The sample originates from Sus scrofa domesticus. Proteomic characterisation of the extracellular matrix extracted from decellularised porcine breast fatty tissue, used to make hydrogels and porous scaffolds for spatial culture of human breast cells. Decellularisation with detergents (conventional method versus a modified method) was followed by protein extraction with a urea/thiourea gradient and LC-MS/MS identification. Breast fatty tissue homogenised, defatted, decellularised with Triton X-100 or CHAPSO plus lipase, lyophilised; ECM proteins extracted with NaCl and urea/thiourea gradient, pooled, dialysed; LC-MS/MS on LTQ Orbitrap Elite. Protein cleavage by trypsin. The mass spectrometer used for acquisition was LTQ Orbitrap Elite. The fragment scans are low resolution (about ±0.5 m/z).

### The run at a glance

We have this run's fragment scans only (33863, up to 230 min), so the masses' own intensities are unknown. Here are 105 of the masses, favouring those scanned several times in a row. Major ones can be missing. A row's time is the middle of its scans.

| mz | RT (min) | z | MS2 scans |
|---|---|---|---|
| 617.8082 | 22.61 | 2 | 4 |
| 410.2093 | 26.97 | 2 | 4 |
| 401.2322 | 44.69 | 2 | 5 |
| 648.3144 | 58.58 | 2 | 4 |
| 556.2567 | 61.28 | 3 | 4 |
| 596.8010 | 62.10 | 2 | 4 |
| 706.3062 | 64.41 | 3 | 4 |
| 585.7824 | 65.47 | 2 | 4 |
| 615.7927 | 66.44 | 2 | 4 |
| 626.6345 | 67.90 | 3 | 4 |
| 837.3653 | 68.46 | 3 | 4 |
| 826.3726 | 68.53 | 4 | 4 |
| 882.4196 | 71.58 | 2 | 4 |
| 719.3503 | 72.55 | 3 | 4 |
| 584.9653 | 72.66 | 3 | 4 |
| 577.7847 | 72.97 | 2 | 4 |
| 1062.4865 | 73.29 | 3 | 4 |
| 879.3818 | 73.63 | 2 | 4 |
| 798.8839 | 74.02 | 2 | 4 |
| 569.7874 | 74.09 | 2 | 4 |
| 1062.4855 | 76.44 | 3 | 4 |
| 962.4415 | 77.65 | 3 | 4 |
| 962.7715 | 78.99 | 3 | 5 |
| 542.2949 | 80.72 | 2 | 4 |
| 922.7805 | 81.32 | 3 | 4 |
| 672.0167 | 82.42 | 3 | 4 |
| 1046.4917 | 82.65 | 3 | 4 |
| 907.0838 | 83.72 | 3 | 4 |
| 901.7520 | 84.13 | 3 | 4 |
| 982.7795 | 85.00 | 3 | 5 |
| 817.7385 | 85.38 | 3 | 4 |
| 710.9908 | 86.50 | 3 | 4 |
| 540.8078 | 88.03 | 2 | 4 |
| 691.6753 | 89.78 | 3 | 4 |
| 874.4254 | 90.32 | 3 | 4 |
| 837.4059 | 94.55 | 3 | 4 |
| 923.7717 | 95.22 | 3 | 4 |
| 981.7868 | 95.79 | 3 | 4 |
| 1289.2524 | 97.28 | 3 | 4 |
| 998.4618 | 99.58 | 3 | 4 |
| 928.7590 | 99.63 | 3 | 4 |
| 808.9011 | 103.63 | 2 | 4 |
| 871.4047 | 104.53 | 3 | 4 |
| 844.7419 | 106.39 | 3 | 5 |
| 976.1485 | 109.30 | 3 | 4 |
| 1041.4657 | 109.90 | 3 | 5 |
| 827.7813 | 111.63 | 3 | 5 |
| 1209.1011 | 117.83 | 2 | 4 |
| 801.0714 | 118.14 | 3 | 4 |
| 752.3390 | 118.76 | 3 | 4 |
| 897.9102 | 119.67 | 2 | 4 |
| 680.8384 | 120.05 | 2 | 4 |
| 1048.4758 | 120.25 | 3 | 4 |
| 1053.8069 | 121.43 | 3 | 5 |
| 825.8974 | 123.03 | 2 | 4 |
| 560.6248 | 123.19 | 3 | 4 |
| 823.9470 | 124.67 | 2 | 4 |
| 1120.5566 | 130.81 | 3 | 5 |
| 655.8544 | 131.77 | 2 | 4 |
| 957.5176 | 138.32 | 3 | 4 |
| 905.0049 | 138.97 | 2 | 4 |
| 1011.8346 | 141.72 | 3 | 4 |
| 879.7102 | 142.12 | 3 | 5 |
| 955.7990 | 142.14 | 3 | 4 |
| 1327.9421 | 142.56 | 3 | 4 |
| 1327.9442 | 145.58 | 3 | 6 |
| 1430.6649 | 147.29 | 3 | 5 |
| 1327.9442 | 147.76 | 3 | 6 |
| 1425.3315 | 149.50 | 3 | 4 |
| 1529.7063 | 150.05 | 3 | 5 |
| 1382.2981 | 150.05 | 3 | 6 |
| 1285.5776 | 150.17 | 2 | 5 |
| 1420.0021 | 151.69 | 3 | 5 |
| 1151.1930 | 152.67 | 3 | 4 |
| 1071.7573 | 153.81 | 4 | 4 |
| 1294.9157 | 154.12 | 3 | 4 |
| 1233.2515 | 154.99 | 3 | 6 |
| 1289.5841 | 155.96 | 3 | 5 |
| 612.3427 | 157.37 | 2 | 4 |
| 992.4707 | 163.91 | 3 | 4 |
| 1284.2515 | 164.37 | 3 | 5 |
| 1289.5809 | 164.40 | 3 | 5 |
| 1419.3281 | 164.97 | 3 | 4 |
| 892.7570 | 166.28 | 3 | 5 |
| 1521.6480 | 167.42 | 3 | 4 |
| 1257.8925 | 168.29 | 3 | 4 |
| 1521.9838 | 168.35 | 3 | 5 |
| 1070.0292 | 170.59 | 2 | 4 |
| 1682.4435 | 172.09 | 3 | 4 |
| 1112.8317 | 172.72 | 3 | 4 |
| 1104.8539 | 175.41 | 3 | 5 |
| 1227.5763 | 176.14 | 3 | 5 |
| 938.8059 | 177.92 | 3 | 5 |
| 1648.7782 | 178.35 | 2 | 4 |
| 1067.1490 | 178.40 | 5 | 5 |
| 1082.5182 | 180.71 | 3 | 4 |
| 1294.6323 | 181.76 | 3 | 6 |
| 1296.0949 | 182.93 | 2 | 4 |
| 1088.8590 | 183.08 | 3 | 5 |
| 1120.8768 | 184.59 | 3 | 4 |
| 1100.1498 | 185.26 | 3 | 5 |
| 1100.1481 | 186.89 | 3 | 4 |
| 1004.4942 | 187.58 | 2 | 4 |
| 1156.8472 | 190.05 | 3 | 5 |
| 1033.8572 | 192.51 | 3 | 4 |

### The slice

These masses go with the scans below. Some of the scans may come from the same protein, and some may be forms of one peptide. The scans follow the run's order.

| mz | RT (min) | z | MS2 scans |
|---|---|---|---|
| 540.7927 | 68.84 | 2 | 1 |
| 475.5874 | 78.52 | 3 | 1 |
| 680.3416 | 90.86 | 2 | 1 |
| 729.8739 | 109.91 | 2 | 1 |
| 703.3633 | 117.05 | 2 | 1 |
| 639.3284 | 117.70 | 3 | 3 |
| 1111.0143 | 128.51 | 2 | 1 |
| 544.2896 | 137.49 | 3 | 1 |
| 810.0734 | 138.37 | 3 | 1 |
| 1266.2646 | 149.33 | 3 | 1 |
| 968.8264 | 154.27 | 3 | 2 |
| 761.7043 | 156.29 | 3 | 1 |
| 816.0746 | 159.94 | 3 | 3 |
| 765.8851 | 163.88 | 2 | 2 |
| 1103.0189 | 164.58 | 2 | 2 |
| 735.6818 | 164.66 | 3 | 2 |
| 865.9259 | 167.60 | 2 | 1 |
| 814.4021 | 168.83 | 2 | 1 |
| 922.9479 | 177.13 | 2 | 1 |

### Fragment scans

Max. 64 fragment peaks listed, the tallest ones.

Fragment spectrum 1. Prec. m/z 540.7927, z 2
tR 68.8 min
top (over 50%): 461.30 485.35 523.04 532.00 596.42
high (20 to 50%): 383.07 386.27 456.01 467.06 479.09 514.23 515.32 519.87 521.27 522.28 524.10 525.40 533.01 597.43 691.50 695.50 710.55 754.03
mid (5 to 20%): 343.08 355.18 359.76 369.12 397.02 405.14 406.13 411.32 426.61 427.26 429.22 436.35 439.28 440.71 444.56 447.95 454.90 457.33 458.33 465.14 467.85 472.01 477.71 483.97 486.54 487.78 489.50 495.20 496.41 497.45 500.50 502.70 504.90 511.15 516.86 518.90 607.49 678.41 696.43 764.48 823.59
Fragment annotation: 596.42 (y6+), 695.50 (y7+), 823.59 (y9+), 456.01 (y10++), 386.27 (b5+), 485.35 (b6+), 532.00 (p-H2O++), 486.54 (b6+ iso1), 597.43 (y6+ iso1), 696.43 (y7+ iso1)
Peptide: GISGAVGPP(ox)GPR (prob. 0.35)
From: Collagen alpha-1(XII) chain (COL12A1, A0A4X1UX90), if the peptide is right

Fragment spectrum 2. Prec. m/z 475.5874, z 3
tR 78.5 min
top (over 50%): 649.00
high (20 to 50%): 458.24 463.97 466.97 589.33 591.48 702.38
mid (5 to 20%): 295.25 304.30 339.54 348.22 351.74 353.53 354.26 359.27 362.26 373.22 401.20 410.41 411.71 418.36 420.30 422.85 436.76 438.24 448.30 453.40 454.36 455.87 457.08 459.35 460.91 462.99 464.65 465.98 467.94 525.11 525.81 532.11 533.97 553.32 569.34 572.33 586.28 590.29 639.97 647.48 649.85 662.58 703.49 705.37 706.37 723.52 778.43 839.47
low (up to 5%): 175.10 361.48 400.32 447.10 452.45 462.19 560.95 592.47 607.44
Fragment annotation: 175.10 (y1+), 359.27 (y3+), 589.33 (y5+), 702.38 (y6+), 351.74 (y6++), 839.47 (y7+), 420.30 (y7++), 591.48 (y10++), 649.00 (y11++), 586.28 (b5+), 723.52 (b6+), 362.26 (b6++), 533.97 (b9++), 572.33 (y5-NH3+), 639.97 (y11-H2O++), 705.37 (b6-H2O+), 569.34 (b10++ or b5-NH3+), 590.29 (y5+ iso1), 703.49 (y6+ iso1), 706.37 (b6-H2O+ iso1)
Peptide: KDTQLHLDDALR (prob. 0.35) or KDTQIHLDDALR (prob. 0.30) or KDTQLHLDDAIR (prob. 0.30)
From: Myosin-1 (MYH1, Q9TV61) (or a close relative)

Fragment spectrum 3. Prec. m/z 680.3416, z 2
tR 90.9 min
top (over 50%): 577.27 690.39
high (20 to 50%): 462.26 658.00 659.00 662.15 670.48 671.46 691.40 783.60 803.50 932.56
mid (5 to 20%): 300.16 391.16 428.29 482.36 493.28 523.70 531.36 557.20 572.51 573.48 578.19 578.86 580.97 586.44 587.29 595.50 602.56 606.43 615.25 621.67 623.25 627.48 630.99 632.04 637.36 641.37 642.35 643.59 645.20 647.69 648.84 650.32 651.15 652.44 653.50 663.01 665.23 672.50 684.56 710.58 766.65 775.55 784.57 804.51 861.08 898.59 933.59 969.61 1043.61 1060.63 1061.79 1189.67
Fragment annotation: 391.16 (y3+), 462.26 (y4+), 577.27 (y5+), 690.39 (y6+), 803.50 (y7+), 932.56 (y8+), 1060.63 (y9+), 1189.67 (y10+), 595.50 (y10++), 630.99 (y11++), 300.16 (b3+), 428.29 (b4+), 557.20 (b5+), 670.48 (b6+), 783.60 (b7+), 898.59 (b8+), 969.61 (b9+), 1043.61 (y9-NH3+), 652.44 (b6-H2O+), 766.65 (b7-NH3+), 671.46 (p-H2O++), 578.19 (y5+ iso1), 691.40 (y6+ iso1), 784.57 (b7+ iso1), 804.51 (y7+ iso1), 933.59 (y8+ iso1), 1061.79 (y9+ iso1)
Peptide: VAEQELLDASER (prob. 0.99)
From: Myosin-1 (MYH1, Q9TV61) (or a close relative)

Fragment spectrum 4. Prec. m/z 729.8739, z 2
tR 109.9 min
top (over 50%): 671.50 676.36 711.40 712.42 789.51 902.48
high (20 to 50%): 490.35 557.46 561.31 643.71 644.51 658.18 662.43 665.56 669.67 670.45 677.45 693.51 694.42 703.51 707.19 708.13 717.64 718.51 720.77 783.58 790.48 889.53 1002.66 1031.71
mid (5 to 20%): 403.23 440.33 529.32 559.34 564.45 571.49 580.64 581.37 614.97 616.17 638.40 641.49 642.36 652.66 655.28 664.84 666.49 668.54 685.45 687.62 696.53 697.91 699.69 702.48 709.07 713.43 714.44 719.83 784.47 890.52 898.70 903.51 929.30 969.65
Compared with scan 3, this peptide measures about 99.06 Da heavier. The peaks in common include scan 3's b5+, b6+, b7+, b8+ and b9+. Moved by the same mass: that scan's y3+ to 490.35 (y4+ here), y4+ to 561.31 (y5+ here), y5+ to 676.36 (y6+ here), y6+ to 789.51 (y7+ here), y7+ to 902.48 (y8+ here).
Fragment annotation: 403.23 (y3+), 490.35 (y4+), 561.31 (y5+), 676.36 (y6+), 789.51 (y7+), 902.48 (y8+), 1031.71 (y9+), 580.64 (y10++), 557.46 (b5+), 670.45 (b6+), 783.58 (b7+), 898.70 (b8+), 969.65 (b9+), 529.32 (a5+), 671.50 (b12++ or y12-H2O++), 677.45 (y6+ iso1), 784.47 (b7+ iso1), 903.51 (y8+ iso1)
Peptide: VAEQELLDASERV (prob. 0.99)
From: Myosin-1 (MYH1, Q9TV61) (or a close relative)

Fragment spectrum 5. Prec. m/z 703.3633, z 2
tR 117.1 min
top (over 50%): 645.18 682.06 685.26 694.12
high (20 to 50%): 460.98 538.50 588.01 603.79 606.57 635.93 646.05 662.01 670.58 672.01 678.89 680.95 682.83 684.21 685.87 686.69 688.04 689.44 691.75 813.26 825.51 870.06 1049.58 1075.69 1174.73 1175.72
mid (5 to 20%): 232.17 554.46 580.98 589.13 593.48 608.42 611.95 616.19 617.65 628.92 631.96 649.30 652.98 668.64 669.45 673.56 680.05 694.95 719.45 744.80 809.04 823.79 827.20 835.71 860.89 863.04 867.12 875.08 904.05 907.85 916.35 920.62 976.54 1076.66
Fragment annotation: 232.17 (y2+), 593.48 (y5+), 1049.58 (y9+), 976.54 (b8+), 1075.69 (b9+), 1174.73 (b10+), 588.01 (b10++), 645.18 (b11++), 694.12 (p-H2O++), 1076.66 (b9+ iso1), 1175.72 (b10+ iso1)
Peptide: DLKPETEYVVNV (prob. 0.99)
From: Collagen alpha-1(XII) chain (COL12A1, A0A4X1UX90)

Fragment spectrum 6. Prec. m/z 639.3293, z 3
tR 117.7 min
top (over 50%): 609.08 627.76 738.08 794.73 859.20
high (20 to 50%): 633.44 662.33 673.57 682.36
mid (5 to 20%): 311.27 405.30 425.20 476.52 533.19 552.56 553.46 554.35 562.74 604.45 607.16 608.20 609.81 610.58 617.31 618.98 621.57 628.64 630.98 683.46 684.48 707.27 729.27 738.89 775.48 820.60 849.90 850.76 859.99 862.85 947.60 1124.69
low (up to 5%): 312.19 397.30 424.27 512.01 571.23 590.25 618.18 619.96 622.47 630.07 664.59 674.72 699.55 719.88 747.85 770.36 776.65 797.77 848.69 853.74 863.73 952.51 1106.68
Fragment annotation: 405.30 (y3+), 533.19 (y4+), 662.33 (y5+), 775.48 (y6+), 947.60 (y8+), 552.56 (y9++), 609.08 (y10++), 673.57 (y11++), 738.08 (y12++), 794.73 (y13++), 859.20 (y14++), 627.76 (b11++), 849.90 (y14-H2O++), 424.27 (b4-H2O+), 425.20 (b4-NH3+), 682.36 (b6-H2O+), 476.52 (b8-H2O++), 618.98 (b11-H2O++), 862.85 (b15-H2O++ or b15-NH3++), 633.44 (p-H2O+++), 776.65 (y6+ iso1)
Peptide: QAEIEELRATLEQTER (prob. 0.99)
From: Myosin-1 (MYH1, Q9TV61) (or a close relative)

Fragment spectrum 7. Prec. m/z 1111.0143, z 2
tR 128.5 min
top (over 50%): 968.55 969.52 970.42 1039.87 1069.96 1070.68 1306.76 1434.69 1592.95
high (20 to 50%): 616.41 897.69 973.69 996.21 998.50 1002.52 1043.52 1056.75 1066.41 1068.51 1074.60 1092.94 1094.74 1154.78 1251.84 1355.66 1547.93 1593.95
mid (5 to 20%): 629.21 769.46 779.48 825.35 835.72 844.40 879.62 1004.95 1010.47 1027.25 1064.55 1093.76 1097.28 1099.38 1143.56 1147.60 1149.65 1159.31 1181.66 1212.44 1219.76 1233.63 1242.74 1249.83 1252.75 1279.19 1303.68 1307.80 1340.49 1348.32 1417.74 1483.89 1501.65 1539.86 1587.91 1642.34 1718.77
Fragment annotation: 616.41 (y5+), 844.40 (y7+), 973.69 (y8+), 1249.83 (y10+), 1306.76 (y11+), 1434.69 (y12+), 1547.93 (y13+), 996.21 (y17++), 1718.77 (b15+), 1417.74 (y12-NH3+), 769.46 (b7-H2O+), 897.69 (b8-H2O+), 1587.91 (b14-H2O+), 1307.80 (y11+ iso1)
Peptide: ETDISQIQGEM(ox)EDIIQEAR (prob. 0.99)
From: Myosin-1 (MYH1, Q9TV61)

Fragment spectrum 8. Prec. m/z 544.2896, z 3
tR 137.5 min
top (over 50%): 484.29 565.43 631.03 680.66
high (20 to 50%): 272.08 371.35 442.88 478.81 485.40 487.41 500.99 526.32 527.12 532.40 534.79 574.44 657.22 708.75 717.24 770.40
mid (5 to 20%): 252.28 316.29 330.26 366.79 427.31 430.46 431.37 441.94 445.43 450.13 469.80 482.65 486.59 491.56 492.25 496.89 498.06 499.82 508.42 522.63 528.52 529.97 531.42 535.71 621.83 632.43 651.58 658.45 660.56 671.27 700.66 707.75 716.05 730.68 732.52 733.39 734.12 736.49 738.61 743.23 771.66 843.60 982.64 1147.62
Fragment annotation: 272.08 (y2+), 371.35 (y3+), 484.29 (y4+), 316.29 (y5++), 732.52 (y6+), 366.79 (y6++), 431.37 (y7++), 657.22 (b5+), 770.40 (b6+), 450.13 (b7++), 500.99 (b8++), 1147.62 (b9+), 574.44 (b9++), 631.03 (b10++), 680.66 (b11++), 565.43 (b9-H2O++), 485.40 (y4+ iso1), 733.39 (y6+ iso1)
Peptide: HNYEILETFLVPR (prob. 0.99)
From: HLA class II histocompatibility antigen, DRB1-4 beta chain isoform X1 (A0A480NEW3)

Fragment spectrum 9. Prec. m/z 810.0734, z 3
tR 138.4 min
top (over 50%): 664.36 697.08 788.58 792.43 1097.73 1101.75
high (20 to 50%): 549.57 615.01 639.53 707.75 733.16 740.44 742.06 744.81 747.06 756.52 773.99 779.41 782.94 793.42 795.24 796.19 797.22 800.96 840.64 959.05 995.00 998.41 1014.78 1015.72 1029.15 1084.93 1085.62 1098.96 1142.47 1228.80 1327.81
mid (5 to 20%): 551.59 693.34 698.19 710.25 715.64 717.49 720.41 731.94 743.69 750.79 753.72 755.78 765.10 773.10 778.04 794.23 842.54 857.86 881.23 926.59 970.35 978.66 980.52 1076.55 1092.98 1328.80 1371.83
Fragment annotation: 715.64 (y6+), 1014.78 (y9+), 1101.75 (y10+), 551.59 (y10++), 978.66 (y18++), 1097.73 (b11+), 549.57 (b11++), 1228.80 (b12+), 615.01 (b12++), 1327.81 (b13+), 664.36 (b13++), 857.86 (b17++), 1015.72 (y9+ iso1), 1328.80 (b13+ iso1)
Peptide: TAQGDPAEEVVMVSGNQNDLLLK (prob. 0.90)
From: Collagen alpha-1(XIV) chain (A0A480IWV3)

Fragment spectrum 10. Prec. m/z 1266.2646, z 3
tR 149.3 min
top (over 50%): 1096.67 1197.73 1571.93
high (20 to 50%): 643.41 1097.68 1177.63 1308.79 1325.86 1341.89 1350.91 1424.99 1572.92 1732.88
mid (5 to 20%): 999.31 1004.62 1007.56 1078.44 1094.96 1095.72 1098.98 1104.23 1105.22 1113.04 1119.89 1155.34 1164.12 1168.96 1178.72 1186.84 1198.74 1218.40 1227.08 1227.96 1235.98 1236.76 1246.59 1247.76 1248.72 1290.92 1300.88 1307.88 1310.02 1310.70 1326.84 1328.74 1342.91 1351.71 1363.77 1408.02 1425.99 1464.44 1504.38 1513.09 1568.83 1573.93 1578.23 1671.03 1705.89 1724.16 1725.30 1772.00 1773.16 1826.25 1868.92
Fragment annotation: 643.41 (y7+), 1096.67 (y11+), 1197.73 (y12+), 1325.86 (y13+), 1424.99 (y14+), 1571.93 (y15+), 1671.03 (y16+), 1772.00 (y17+), 1218.40 (y23++), 1826.25 (y34++), 1007.56 (b9+), 1177.63 (b11+), 1705.89 (b16+), 1868.92 (b17+), 1113.04 (b21++), 1186.84 (b22++), 1235.98 (b23++), 1350.91 (b25++), 1513.09 (b28++), 1307.88 (y13-H2O+), 1308.79 (y13-NH3+), 1246.59 (b12-H2O+), 1227.08 (b23-H2O++), 1341.89 (b25-H2O++), 1097.68 (y11+ iso1), 1178.72 (b11+ iso1), 1198.74 (y12+ iso1), 1247.76 (b12-H2O+ iso1), 1326.84 (y13+ iso1), 1425.99 (y14+ iso1), 1572.92 (y15+ iso1), 1773.16 (y17+ iso1)
Peptide: GSETSHC(cam)FTGLSPDNDYGVTVFVQTPNLEGPGVSVK with an M+1 precursor (prob. 0.85)
From: Collagen alpha-1(XII) chain (COL12A1, A0A4X1UX90)

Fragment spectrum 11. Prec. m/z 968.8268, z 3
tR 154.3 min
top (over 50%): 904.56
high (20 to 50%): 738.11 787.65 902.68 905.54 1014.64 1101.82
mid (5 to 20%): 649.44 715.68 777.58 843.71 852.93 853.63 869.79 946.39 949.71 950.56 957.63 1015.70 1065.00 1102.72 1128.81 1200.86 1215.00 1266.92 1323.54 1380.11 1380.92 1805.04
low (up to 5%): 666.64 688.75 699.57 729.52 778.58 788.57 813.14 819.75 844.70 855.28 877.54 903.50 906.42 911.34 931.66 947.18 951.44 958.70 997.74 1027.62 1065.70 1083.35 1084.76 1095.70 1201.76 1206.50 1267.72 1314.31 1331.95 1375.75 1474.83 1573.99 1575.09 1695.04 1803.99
Compared with scan 9, this peptide measures about 476.26 Da heavier. Recurring here: scan 9's y6+, y9+ and y10+. Shifted by that mass, divided by the ion's charge: that scan's b11+ to 1573.99 (b15+ here), b11++ to 787.65 (b15++ here), b12++ to 852.93 (b16++ here), b13+ to 1803.99 (b17+ here), b13++ to 902.68 (b17++ here).
Fragment annotation: 715.68 (y6+), 843.71 (y7+), 957.63 (y8+), 1014.64 (y9+), 1101.82 (y10+), 1200.86 (y11+), 1331.95 (y12+), 666.64 (y12++), 1128.81 (y21++), 1215.00 (y23++), 649.44 (b6+), 777.58 (b7+), 949.71 (b9+), 1375.75 (b13+), 1474.83 (b14+), 738.11 (b14++), 1573.99 (b15+), 787.65 (b15++), 852.93 (b16++), 1803.99 (b17+), 902.68 (b17++), 946.39 (b18++), 1095.70 (b21++), 1266.92 (b24++), 1323.54 (b25++), 997.74 (y9-NH3+), 1084.76 (y10-NH3+), 931.66 (b9-H2O+), 844.70 (y7+ iso1), 958.70 (y8+ iso1), 1015.70 (y9+ iso1), 1102.72 (y10+ iso1), 1201.76 (y11+ iso1), 1575.09 (b15+ iso1)
Peptide: VTYLTAQGDPAEEVVMVSGNQNDLLLK (prob. 0.99)
From: Collagen alpha-1(XIV) chain (A0A480IWV3)

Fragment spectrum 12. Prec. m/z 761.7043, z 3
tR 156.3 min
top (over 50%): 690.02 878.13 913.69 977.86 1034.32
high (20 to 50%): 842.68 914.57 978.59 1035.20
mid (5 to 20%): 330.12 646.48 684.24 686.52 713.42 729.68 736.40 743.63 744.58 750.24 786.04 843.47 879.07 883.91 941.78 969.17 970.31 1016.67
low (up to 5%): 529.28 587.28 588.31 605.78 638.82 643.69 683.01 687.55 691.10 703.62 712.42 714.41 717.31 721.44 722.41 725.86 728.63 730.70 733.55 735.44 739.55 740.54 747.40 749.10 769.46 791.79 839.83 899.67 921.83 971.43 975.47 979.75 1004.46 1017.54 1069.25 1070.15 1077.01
Fragment annotation: 721.44 (y13++), 786.04 (y14++), 842.68 (y15++), 878.13 (y16++), 913.69 (y17++), 977.86 (y18++), 1034.32 (y19++), 690.02 (y19+++), 330.12 (b3+), 529.28 (b5+), 713.42 (b7+)
Peptide: SEIQAALEEAEASLEHEEGKI (prob. 0.45) or SELQAALEEAEASLEHEEGKI (prob. 0.45)
From: Myosin-1 (MYH1, Q9TV61) (or a close relative)

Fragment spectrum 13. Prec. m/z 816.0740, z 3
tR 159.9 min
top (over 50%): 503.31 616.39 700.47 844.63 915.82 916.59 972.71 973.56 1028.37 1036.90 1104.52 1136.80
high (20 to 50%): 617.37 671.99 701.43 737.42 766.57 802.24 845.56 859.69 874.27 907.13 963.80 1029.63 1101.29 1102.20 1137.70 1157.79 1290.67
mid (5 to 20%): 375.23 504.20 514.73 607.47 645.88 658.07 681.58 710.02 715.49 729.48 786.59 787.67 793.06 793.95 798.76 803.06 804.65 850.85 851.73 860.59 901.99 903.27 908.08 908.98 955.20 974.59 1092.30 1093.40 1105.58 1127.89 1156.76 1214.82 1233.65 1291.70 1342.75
Compared with scan 7, this peptide measures about 225.19 Da heavier. Shared peaks include scan 7's y5+, y7+ and y8+.
Fragment annotation: 375.23 (y3+), 503.31 (y4+), 616.39 (y5+), 729.48 (y6+), 844.63 (y7+), 973.56 (y8+), 1104.52 (y9+), 1233.65 (y10+), 1290.67 (y11+), 645.88 (y11++), 710.02 (y12++), 766.57 (y13++), 874.27 (y15++), 700.47 (b6+), 1156.76 (b10+), 607.47 (b11++), 1342.75 (b12+), 671.99 (b12++), 737.42 (b13++), 802.24 (b14++), 859.69 (b15++), 915.82 (b16++), 972.71 (b17++), 1036.90 (b18++), 1101.29 (b19++), 1136.80 (b20++), 1029.63 (y18-H2O++), 793.06 (b14-H2O++), 907.13 (b16-H2O++), 1092.30 (b19-H2O++), 504.20 (y4+ iso1), 701.43 (b6+ iso1), 845.56 (y7+ iso1), 974.59 (y8+ iso1), 1105.58 (y9+ iso1), 1291.70 (y11+ iso1)
Peptide: KLETDISQIQGEMEDIIQEAR (prob. 0.99)
From: Myosin-1 (MYH1, Q9TV61)

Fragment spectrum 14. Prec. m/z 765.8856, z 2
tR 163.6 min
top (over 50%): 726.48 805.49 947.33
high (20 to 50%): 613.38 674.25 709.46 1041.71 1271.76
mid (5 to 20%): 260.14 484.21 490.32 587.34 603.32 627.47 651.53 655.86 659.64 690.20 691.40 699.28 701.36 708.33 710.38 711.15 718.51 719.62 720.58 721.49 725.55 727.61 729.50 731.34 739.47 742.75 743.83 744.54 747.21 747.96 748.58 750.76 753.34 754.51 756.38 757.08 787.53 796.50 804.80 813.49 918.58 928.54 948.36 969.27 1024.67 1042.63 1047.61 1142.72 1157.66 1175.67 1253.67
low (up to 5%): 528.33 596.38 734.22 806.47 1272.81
Fragment annotation: 260.14 (y2+), 490.32 (y4+), 603.32 (y5+), 718.51 (y6+), 805.49 (y7+), 918.58 (y8+), 1047.61 (y9+), 1175.67 (y10+), 484.21 (b4+), 613.38 (b5+), 726.48 (b6+), 813.49 (b7+), 928.54 (b8+), 1041.71 (b9+), 1142.72 (b10+), 1271.76 (b11+), 701.36 (y6-NH3+), 787.53 (y7-H2O+), 1157.66 (y10-H2O+), 596.38 (b5-NH3+), 709.46 (b6-NH3+), 796.50 (b7-NH3+), 1024.67 (b9-NH3+), 1253.67 (b11-H2O+), 757.08 (p-H2O++), 710.38 (b6-NH3+ iso1), 727.61 (b6+ iso1), 806.47 (y7+ iso1), 1042.63 (b9+ iso1), 1272.81 (b11+ iso1)
Peptide: NLQQEISDLTEQI (prob. 0.99)
From: Myosin-1 (MYH1, Q9TV61) (or a close relative)

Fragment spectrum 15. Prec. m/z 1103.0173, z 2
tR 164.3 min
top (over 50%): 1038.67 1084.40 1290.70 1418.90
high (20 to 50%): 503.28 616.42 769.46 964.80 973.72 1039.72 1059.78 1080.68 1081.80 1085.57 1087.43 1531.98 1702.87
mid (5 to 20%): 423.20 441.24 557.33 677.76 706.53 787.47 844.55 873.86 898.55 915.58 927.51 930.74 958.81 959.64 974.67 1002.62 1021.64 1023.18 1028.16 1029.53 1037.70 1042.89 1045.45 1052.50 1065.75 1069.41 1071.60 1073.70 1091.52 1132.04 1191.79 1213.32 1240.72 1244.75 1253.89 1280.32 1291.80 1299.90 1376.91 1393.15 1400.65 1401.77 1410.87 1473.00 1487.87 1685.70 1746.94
Compared with scan 7, this peptide measures about 15.99 Da lighter. Recurring here: that scan's y5+, y7+ and y8+. Moved by the same mass: that scan's b15+ to 1702.87, y11+ to 1290.70, y12+ to 1418.90, y13+ to 1531.98.
Fragment annotation: 503.28 (y4+), 616.42 (y5+), 844.55 (y7+), 973.72 (y8+), 1290.70 (y11+), 1418.90 (y12+), 1531.98 (y13+), 1746.94 (y15+), 930.74 (y16++), 1038.67 (y18++), 787.47 (b7+), 915.58 (b8+), 1702.87 (b15+), 1401.77 (y12-NH3+), 441.24 (b4-H2O+), 769.46 (b7-H2O+), 898.55 (b8-NH3+), 974.67 (y8+ iso1), 1291.80 (y11+ iso1)
Peptide: ETDISQIQGEMEDIIQEAR (prob. 0.99)
From: Myosin-1 (MYH1, Q9TV61)

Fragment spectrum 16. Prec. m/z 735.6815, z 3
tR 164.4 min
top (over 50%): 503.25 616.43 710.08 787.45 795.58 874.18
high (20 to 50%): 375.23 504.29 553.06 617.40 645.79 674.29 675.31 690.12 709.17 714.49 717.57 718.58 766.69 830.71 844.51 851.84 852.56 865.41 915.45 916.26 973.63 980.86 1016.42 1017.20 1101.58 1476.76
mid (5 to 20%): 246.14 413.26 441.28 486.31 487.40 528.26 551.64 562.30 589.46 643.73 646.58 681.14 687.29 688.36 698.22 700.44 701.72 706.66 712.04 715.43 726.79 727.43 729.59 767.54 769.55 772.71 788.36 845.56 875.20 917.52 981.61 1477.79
Same neutral mass as scan 15, at another charge and at about the same time. The peaks in common include that scan's b7+, b8+, y4+, y5+, y7+ and y8+.
Fragment annotation: 246.14 (y2+), 375.23 (y3+), 503.25 (y4+), 616.43 (y5+), 844.51 (y7+), 973.63 (y8+), 553.06 (y9++), 645.79 (y11++), 710.08 (y12++), 766.69 (y13++), 830.71 (y14++), 874.18 (y15++), 674.29 (b6+), 787.45 (b7+), 915.45 (b8+), 1101.58 (b10+), 551.64 (b10++), 1476.76 (b13+), 795.58 (b14++), 851.84 (b15++), 916.26 (b16++), 980.86 (b17++), 486.31 (y4-NH3+), 441.28 (b4-H2O+), 528.26 (b5-H2O+), 504.29 (y4+ iso1), 788.36 (b7+ iso1), 845.56 (y7+ iso1), 1477.79 (b13+ iso1)
Peptide: ETDISQIQGEMEDIIQEAR (prob. 0.99)
From: Myosin-1 (MYH1, Q9TV61)

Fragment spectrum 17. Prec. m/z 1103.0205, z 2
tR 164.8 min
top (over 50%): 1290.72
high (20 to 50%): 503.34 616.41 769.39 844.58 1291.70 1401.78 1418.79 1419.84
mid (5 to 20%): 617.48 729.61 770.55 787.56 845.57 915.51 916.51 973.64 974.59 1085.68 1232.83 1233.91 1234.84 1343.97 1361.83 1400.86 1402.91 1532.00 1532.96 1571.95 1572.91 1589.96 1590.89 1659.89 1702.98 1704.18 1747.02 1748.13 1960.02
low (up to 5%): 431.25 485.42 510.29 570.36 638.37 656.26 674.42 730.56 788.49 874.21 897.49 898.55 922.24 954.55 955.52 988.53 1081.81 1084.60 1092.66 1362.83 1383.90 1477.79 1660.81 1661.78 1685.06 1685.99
The same neutral mass as scan 16, at another charge and at about the same time. The peaks in common include scan 16's b6+, b7+, b8+, y4+, y5+, y7+, y8+ and y15++.
Fragment annotation: 503.34 (y4+), 616.41 (y5+), 729.61 (y6+), 844.58 (y7+), 973.64 (y8+), 1233.91 (y10+), 1290.72 (y11+), 1418.79 (y12+), 1532.00 (y13+), 1659.89 (y14+), 1747.02 (y15+), 874.21 (y15++), 674.42 (b6+), 787.56 (b7+), 915.51 (b8+), 1232.83 (b11+), 1361.83 (b12+), 1589.96 (b14+), 1702.98 (b15+), 1960.02 (b17+), 485.42 (y4-H2O+), 1400.86 (y12-H2O+), 1401.78 (y12-NH3+), 769.39 (b7-H2O+), 897.49 (b8-H2O+), 954.55 (b9-H2O+), 1084.60 (b10-NH3+), 1571.95 (b14-H2O+), 1685.06 (b15-H2O+), 431.25 (a4+), 730.56 (y6+ iso1), 788.49 (b7+ iso1), 845.57 (y7+ iso1), 916.51 (b8+ iso1), 974.59 (y8+ iso1), 1234.84 (y10+ iso1), 1291.70 (y11+ iso1), 1362.83 (b12+ iso1), 1402.91 (y12-NH3+ iso1), 1419.84 (y12+ iso1), 1532.96 (y13+ iso1), 1572.91 (b14-H2O+ iso1), 1590.89 (b14+ iso1), 1660.81 (y14+ iso1)
Peptide: ETDISQIQGEMEDIIQEAR (prob. 0.99)
From: Myosin-1 (MYH1, Q9TV61)

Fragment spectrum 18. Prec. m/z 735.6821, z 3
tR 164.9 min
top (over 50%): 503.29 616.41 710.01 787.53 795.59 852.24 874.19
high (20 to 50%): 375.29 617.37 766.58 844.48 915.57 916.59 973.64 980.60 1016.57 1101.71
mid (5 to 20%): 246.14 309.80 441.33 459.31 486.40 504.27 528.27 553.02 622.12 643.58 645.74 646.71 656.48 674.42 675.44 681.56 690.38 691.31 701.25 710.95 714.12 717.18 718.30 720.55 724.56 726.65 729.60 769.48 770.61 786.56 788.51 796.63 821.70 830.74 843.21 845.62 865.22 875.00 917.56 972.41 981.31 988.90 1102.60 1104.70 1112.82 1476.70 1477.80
Same precursor as scan 16. The peaks in common include scan 16's y5+, y7+, y8+, y9++, y12++, y13++, y14++ and y15++.
Fragment annotation: 246.14 (y2+), 375.29 (y3+), 503.29 (y4+), 616.41 (y5+), 729.60 (y6+), 844.48 (y7+), 973.64 (y8+), 1104.70 (y9+), 553.02 (y9++), 710.01 (y12++), 766.58 (y13++), 830.74 (y14++), 874.19 (y15++), 459.31 (b4+), 674.42 (b6+), 787.53 (b7+), 915.57 (b8+), 1101.71 (b10+), 681.56 (b12++), 1476.70 (b13+), 795.59 (b14++), 852.24 (b15++), 980.60 (b17++), 441.33 (b4-H2O+), 528.27 (b5-H2O+), 656.48 (b6-H2O+), 769.48 (b7-H2O+), 786.56 (b14-H2O++), 843.21 (b15-H2O++), 504.27 (y4+ iso1), 788.51 (b7+ iso1), 845.62 (y7+ iso1), 1102.60 (b10+ iso1), 1477.80 (b13+ iso1)
Peptide: ETDISQIQGEMEDIIQEAR (prob. 0.99)
From: Myosin-1 (MYH1, Q9TV61)

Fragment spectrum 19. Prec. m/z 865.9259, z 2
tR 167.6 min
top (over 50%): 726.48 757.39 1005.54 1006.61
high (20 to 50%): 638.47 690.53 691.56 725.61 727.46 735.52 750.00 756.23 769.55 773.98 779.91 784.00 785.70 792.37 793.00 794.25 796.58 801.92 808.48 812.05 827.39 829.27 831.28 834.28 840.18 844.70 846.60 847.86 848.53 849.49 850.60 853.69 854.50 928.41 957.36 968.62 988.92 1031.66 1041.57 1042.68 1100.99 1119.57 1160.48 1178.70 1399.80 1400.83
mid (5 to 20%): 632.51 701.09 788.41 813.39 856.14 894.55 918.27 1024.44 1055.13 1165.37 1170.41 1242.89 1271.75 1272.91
Against scan 14, this peptide measures about 200.08 Da heavier. Recurring here: scan 14's b6+, b7+, b8+, b9+ and b11+. Shifted by that mass: scan 14's y4+ to 690.53 (y6+ here), y7+ to 1005.54 (y9+ here).
Fragment annotation: 690.53 (y6+), 1005.54 (y9+), 726.48 (b6+), 813.39 (b7+), 928.41 (b8+), 1041.57 (b9+), 1271.75 (b11+), 1399.80 (b12+), 691.56 (y6+ iso1), 727.46 (b6+ iso1), 1006.61 (y9+ iso1), 1272.91 (b11+ iso1)
Peptide: NLQQEISDLTEQIAE (prob. 0.50)
From: Myosin-1 (MYH1, Q9TV61) (or a close relative), if the peptide is right

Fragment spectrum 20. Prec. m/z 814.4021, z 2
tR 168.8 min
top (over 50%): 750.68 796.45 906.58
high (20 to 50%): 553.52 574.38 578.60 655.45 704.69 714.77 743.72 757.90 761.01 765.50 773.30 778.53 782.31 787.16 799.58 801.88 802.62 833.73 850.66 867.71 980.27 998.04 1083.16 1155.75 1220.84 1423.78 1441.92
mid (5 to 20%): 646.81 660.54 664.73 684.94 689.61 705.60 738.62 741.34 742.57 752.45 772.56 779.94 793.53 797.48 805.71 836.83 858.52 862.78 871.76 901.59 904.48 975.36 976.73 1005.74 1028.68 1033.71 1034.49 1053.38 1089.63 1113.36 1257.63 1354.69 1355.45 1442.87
Fragment annotation: 778.53 (y7+), 906.58 (y9+), 1005.74 (y10+), 1220.84 (y12+), 850.66 (b8+), 1441.92 (b13+), 1423.78 (b13-H2O+), 805.71 (p-H2O++), 1442.87 (b13+ iso1)
Peptide: FIFNTVGAFDEISPA (prob. 0.35)
From: Collagen alpha-1(XII) chain (COL12A1, A0A4X1UX90), if the peptide is right

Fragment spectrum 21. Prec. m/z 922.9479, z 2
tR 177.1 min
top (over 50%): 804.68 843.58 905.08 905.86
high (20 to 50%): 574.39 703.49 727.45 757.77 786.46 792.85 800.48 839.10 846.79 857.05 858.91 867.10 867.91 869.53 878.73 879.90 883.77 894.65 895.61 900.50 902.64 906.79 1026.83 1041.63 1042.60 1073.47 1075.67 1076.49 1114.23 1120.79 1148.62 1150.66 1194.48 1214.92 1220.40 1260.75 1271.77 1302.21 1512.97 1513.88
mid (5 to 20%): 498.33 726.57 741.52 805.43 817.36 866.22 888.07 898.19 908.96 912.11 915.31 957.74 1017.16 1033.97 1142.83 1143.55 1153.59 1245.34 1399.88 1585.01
Fragment annotation: 574.39 (y6+), 703.49 (y7+), 804.68 (y8+), 726.57 (b6+), 1041.63 (b9+), 1142.83 (b10+), 1271.77 (b11+), 1399.88 (b12+), 1512.97 (b13+), 786.46 (y8-H2O+), 900.50 (y9-NH3+ or a8+), 1042.60 (b9+ iso1), 1513.88 (b13+ iso1)
Peptide: NLQQEISDLTEQIAEGG (prob. 0.50)
From: Myosin-1 (MYH1, Q9TV61) (or a close relative), if the peptide is right

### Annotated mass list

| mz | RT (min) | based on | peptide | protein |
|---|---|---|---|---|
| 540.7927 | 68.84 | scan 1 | GISGAVGPP(ox)GPR (only a guess) | COL12A1, if the peptide is right |
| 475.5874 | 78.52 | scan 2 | KDTQLHLDDALR (I or L uncertain) | MYH1 (or a close relative) |
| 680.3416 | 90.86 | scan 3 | VAEQELLDASER | MYH1 (or a close relative) |
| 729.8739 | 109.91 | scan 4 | VAEQELLDASERV | MYH1 (or a close relative) |
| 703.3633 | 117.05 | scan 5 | DLKPETEYVVNV | COL12A1 |
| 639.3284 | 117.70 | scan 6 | QAEIEELRATLEQTER | MYH1 (or a close relative) |
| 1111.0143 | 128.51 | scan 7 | ETDISQIQGEM(ox)EDIIQEAR | MYH1 |
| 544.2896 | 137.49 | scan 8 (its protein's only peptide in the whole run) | HNYEILETFLVPR | HLA class II histocompatibility antigen, DRB1-4 beta chain isoform X1 (A0A480NEW3) (rests on one peptide) |
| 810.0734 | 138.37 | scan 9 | TAQGDPAEEVVMVSGNQNDLLLK | Collagen alpha-1(XIV) chain (A0A480IWV3) |
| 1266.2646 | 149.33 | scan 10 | GSETSHC(cam)FTGLSPDNDYGVTVFVQTPNLEGPGVSVK with an M+1 precursor | COL12A1 |
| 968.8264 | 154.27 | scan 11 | VTYLTAQGDPAEEVVMVSGNQNDLLLK | Collagen alpha-1(XIV) chain (A0A480IWV3) |
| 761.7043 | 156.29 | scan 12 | SEIQAALEEAEASLEHEEGKI (I or L uncertain) | MYH1 (or a close relative) |
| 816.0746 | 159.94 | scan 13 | KLETDISQIQGEMEDIIQEAR | MYH1 |
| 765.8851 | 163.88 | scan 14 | NLQQEISDLTEQI | MYH1 (or a close relative) |
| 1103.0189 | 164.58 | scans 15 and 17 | ETDISQIQGEMEDIIQEAR | MYH1 |
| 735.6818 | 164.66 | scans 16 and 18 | ETDISQIQGEMEDIIQEAR | MYH1 |
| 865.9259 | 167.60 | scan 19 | NLQQEISDLTEQIAE (uncertain) | MYH1 (or a close relative), if the peptide is right |
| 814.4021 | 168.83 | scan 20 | FIFNTVGAFDEISPA (only a guess) | COL12A1, if the peptide is right |
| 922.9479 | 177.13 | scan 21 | NLQQEISDLTEQIAEGG (only a guess) | MYH1 (or a close relative), if the peptide is right |

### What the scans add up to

- Scans 2, 3, 4, 6, 7, 12, 13, 14, 15, 16, 17 and 18: 8 peptides of Myosin-1 (MYH1, Q9TV61). These scans cover residues 1508-1520, 1542-1562, 1655-1666, 1686-1701, 1705-1717 and 1733-1753 of its 1939 residues. 6 of the peptides could also come from a close relative. Scans 19 and 21 may belong here too.
- Scans 5 and 10: 2 peptides of Collagen alpha-1(XII) chain (COL12A1, A0A4X1UX90). These scans cover residues 1444-1455 and 2254-2289 of its 3120 residues. Scans 1 and 20 may belong here too.
- Scans 9 and 11: 2 peptides of Collagen alpha-1(XIV) chain (A0A480IWV3). These scans cover residues 767-793 of its 1777 residues.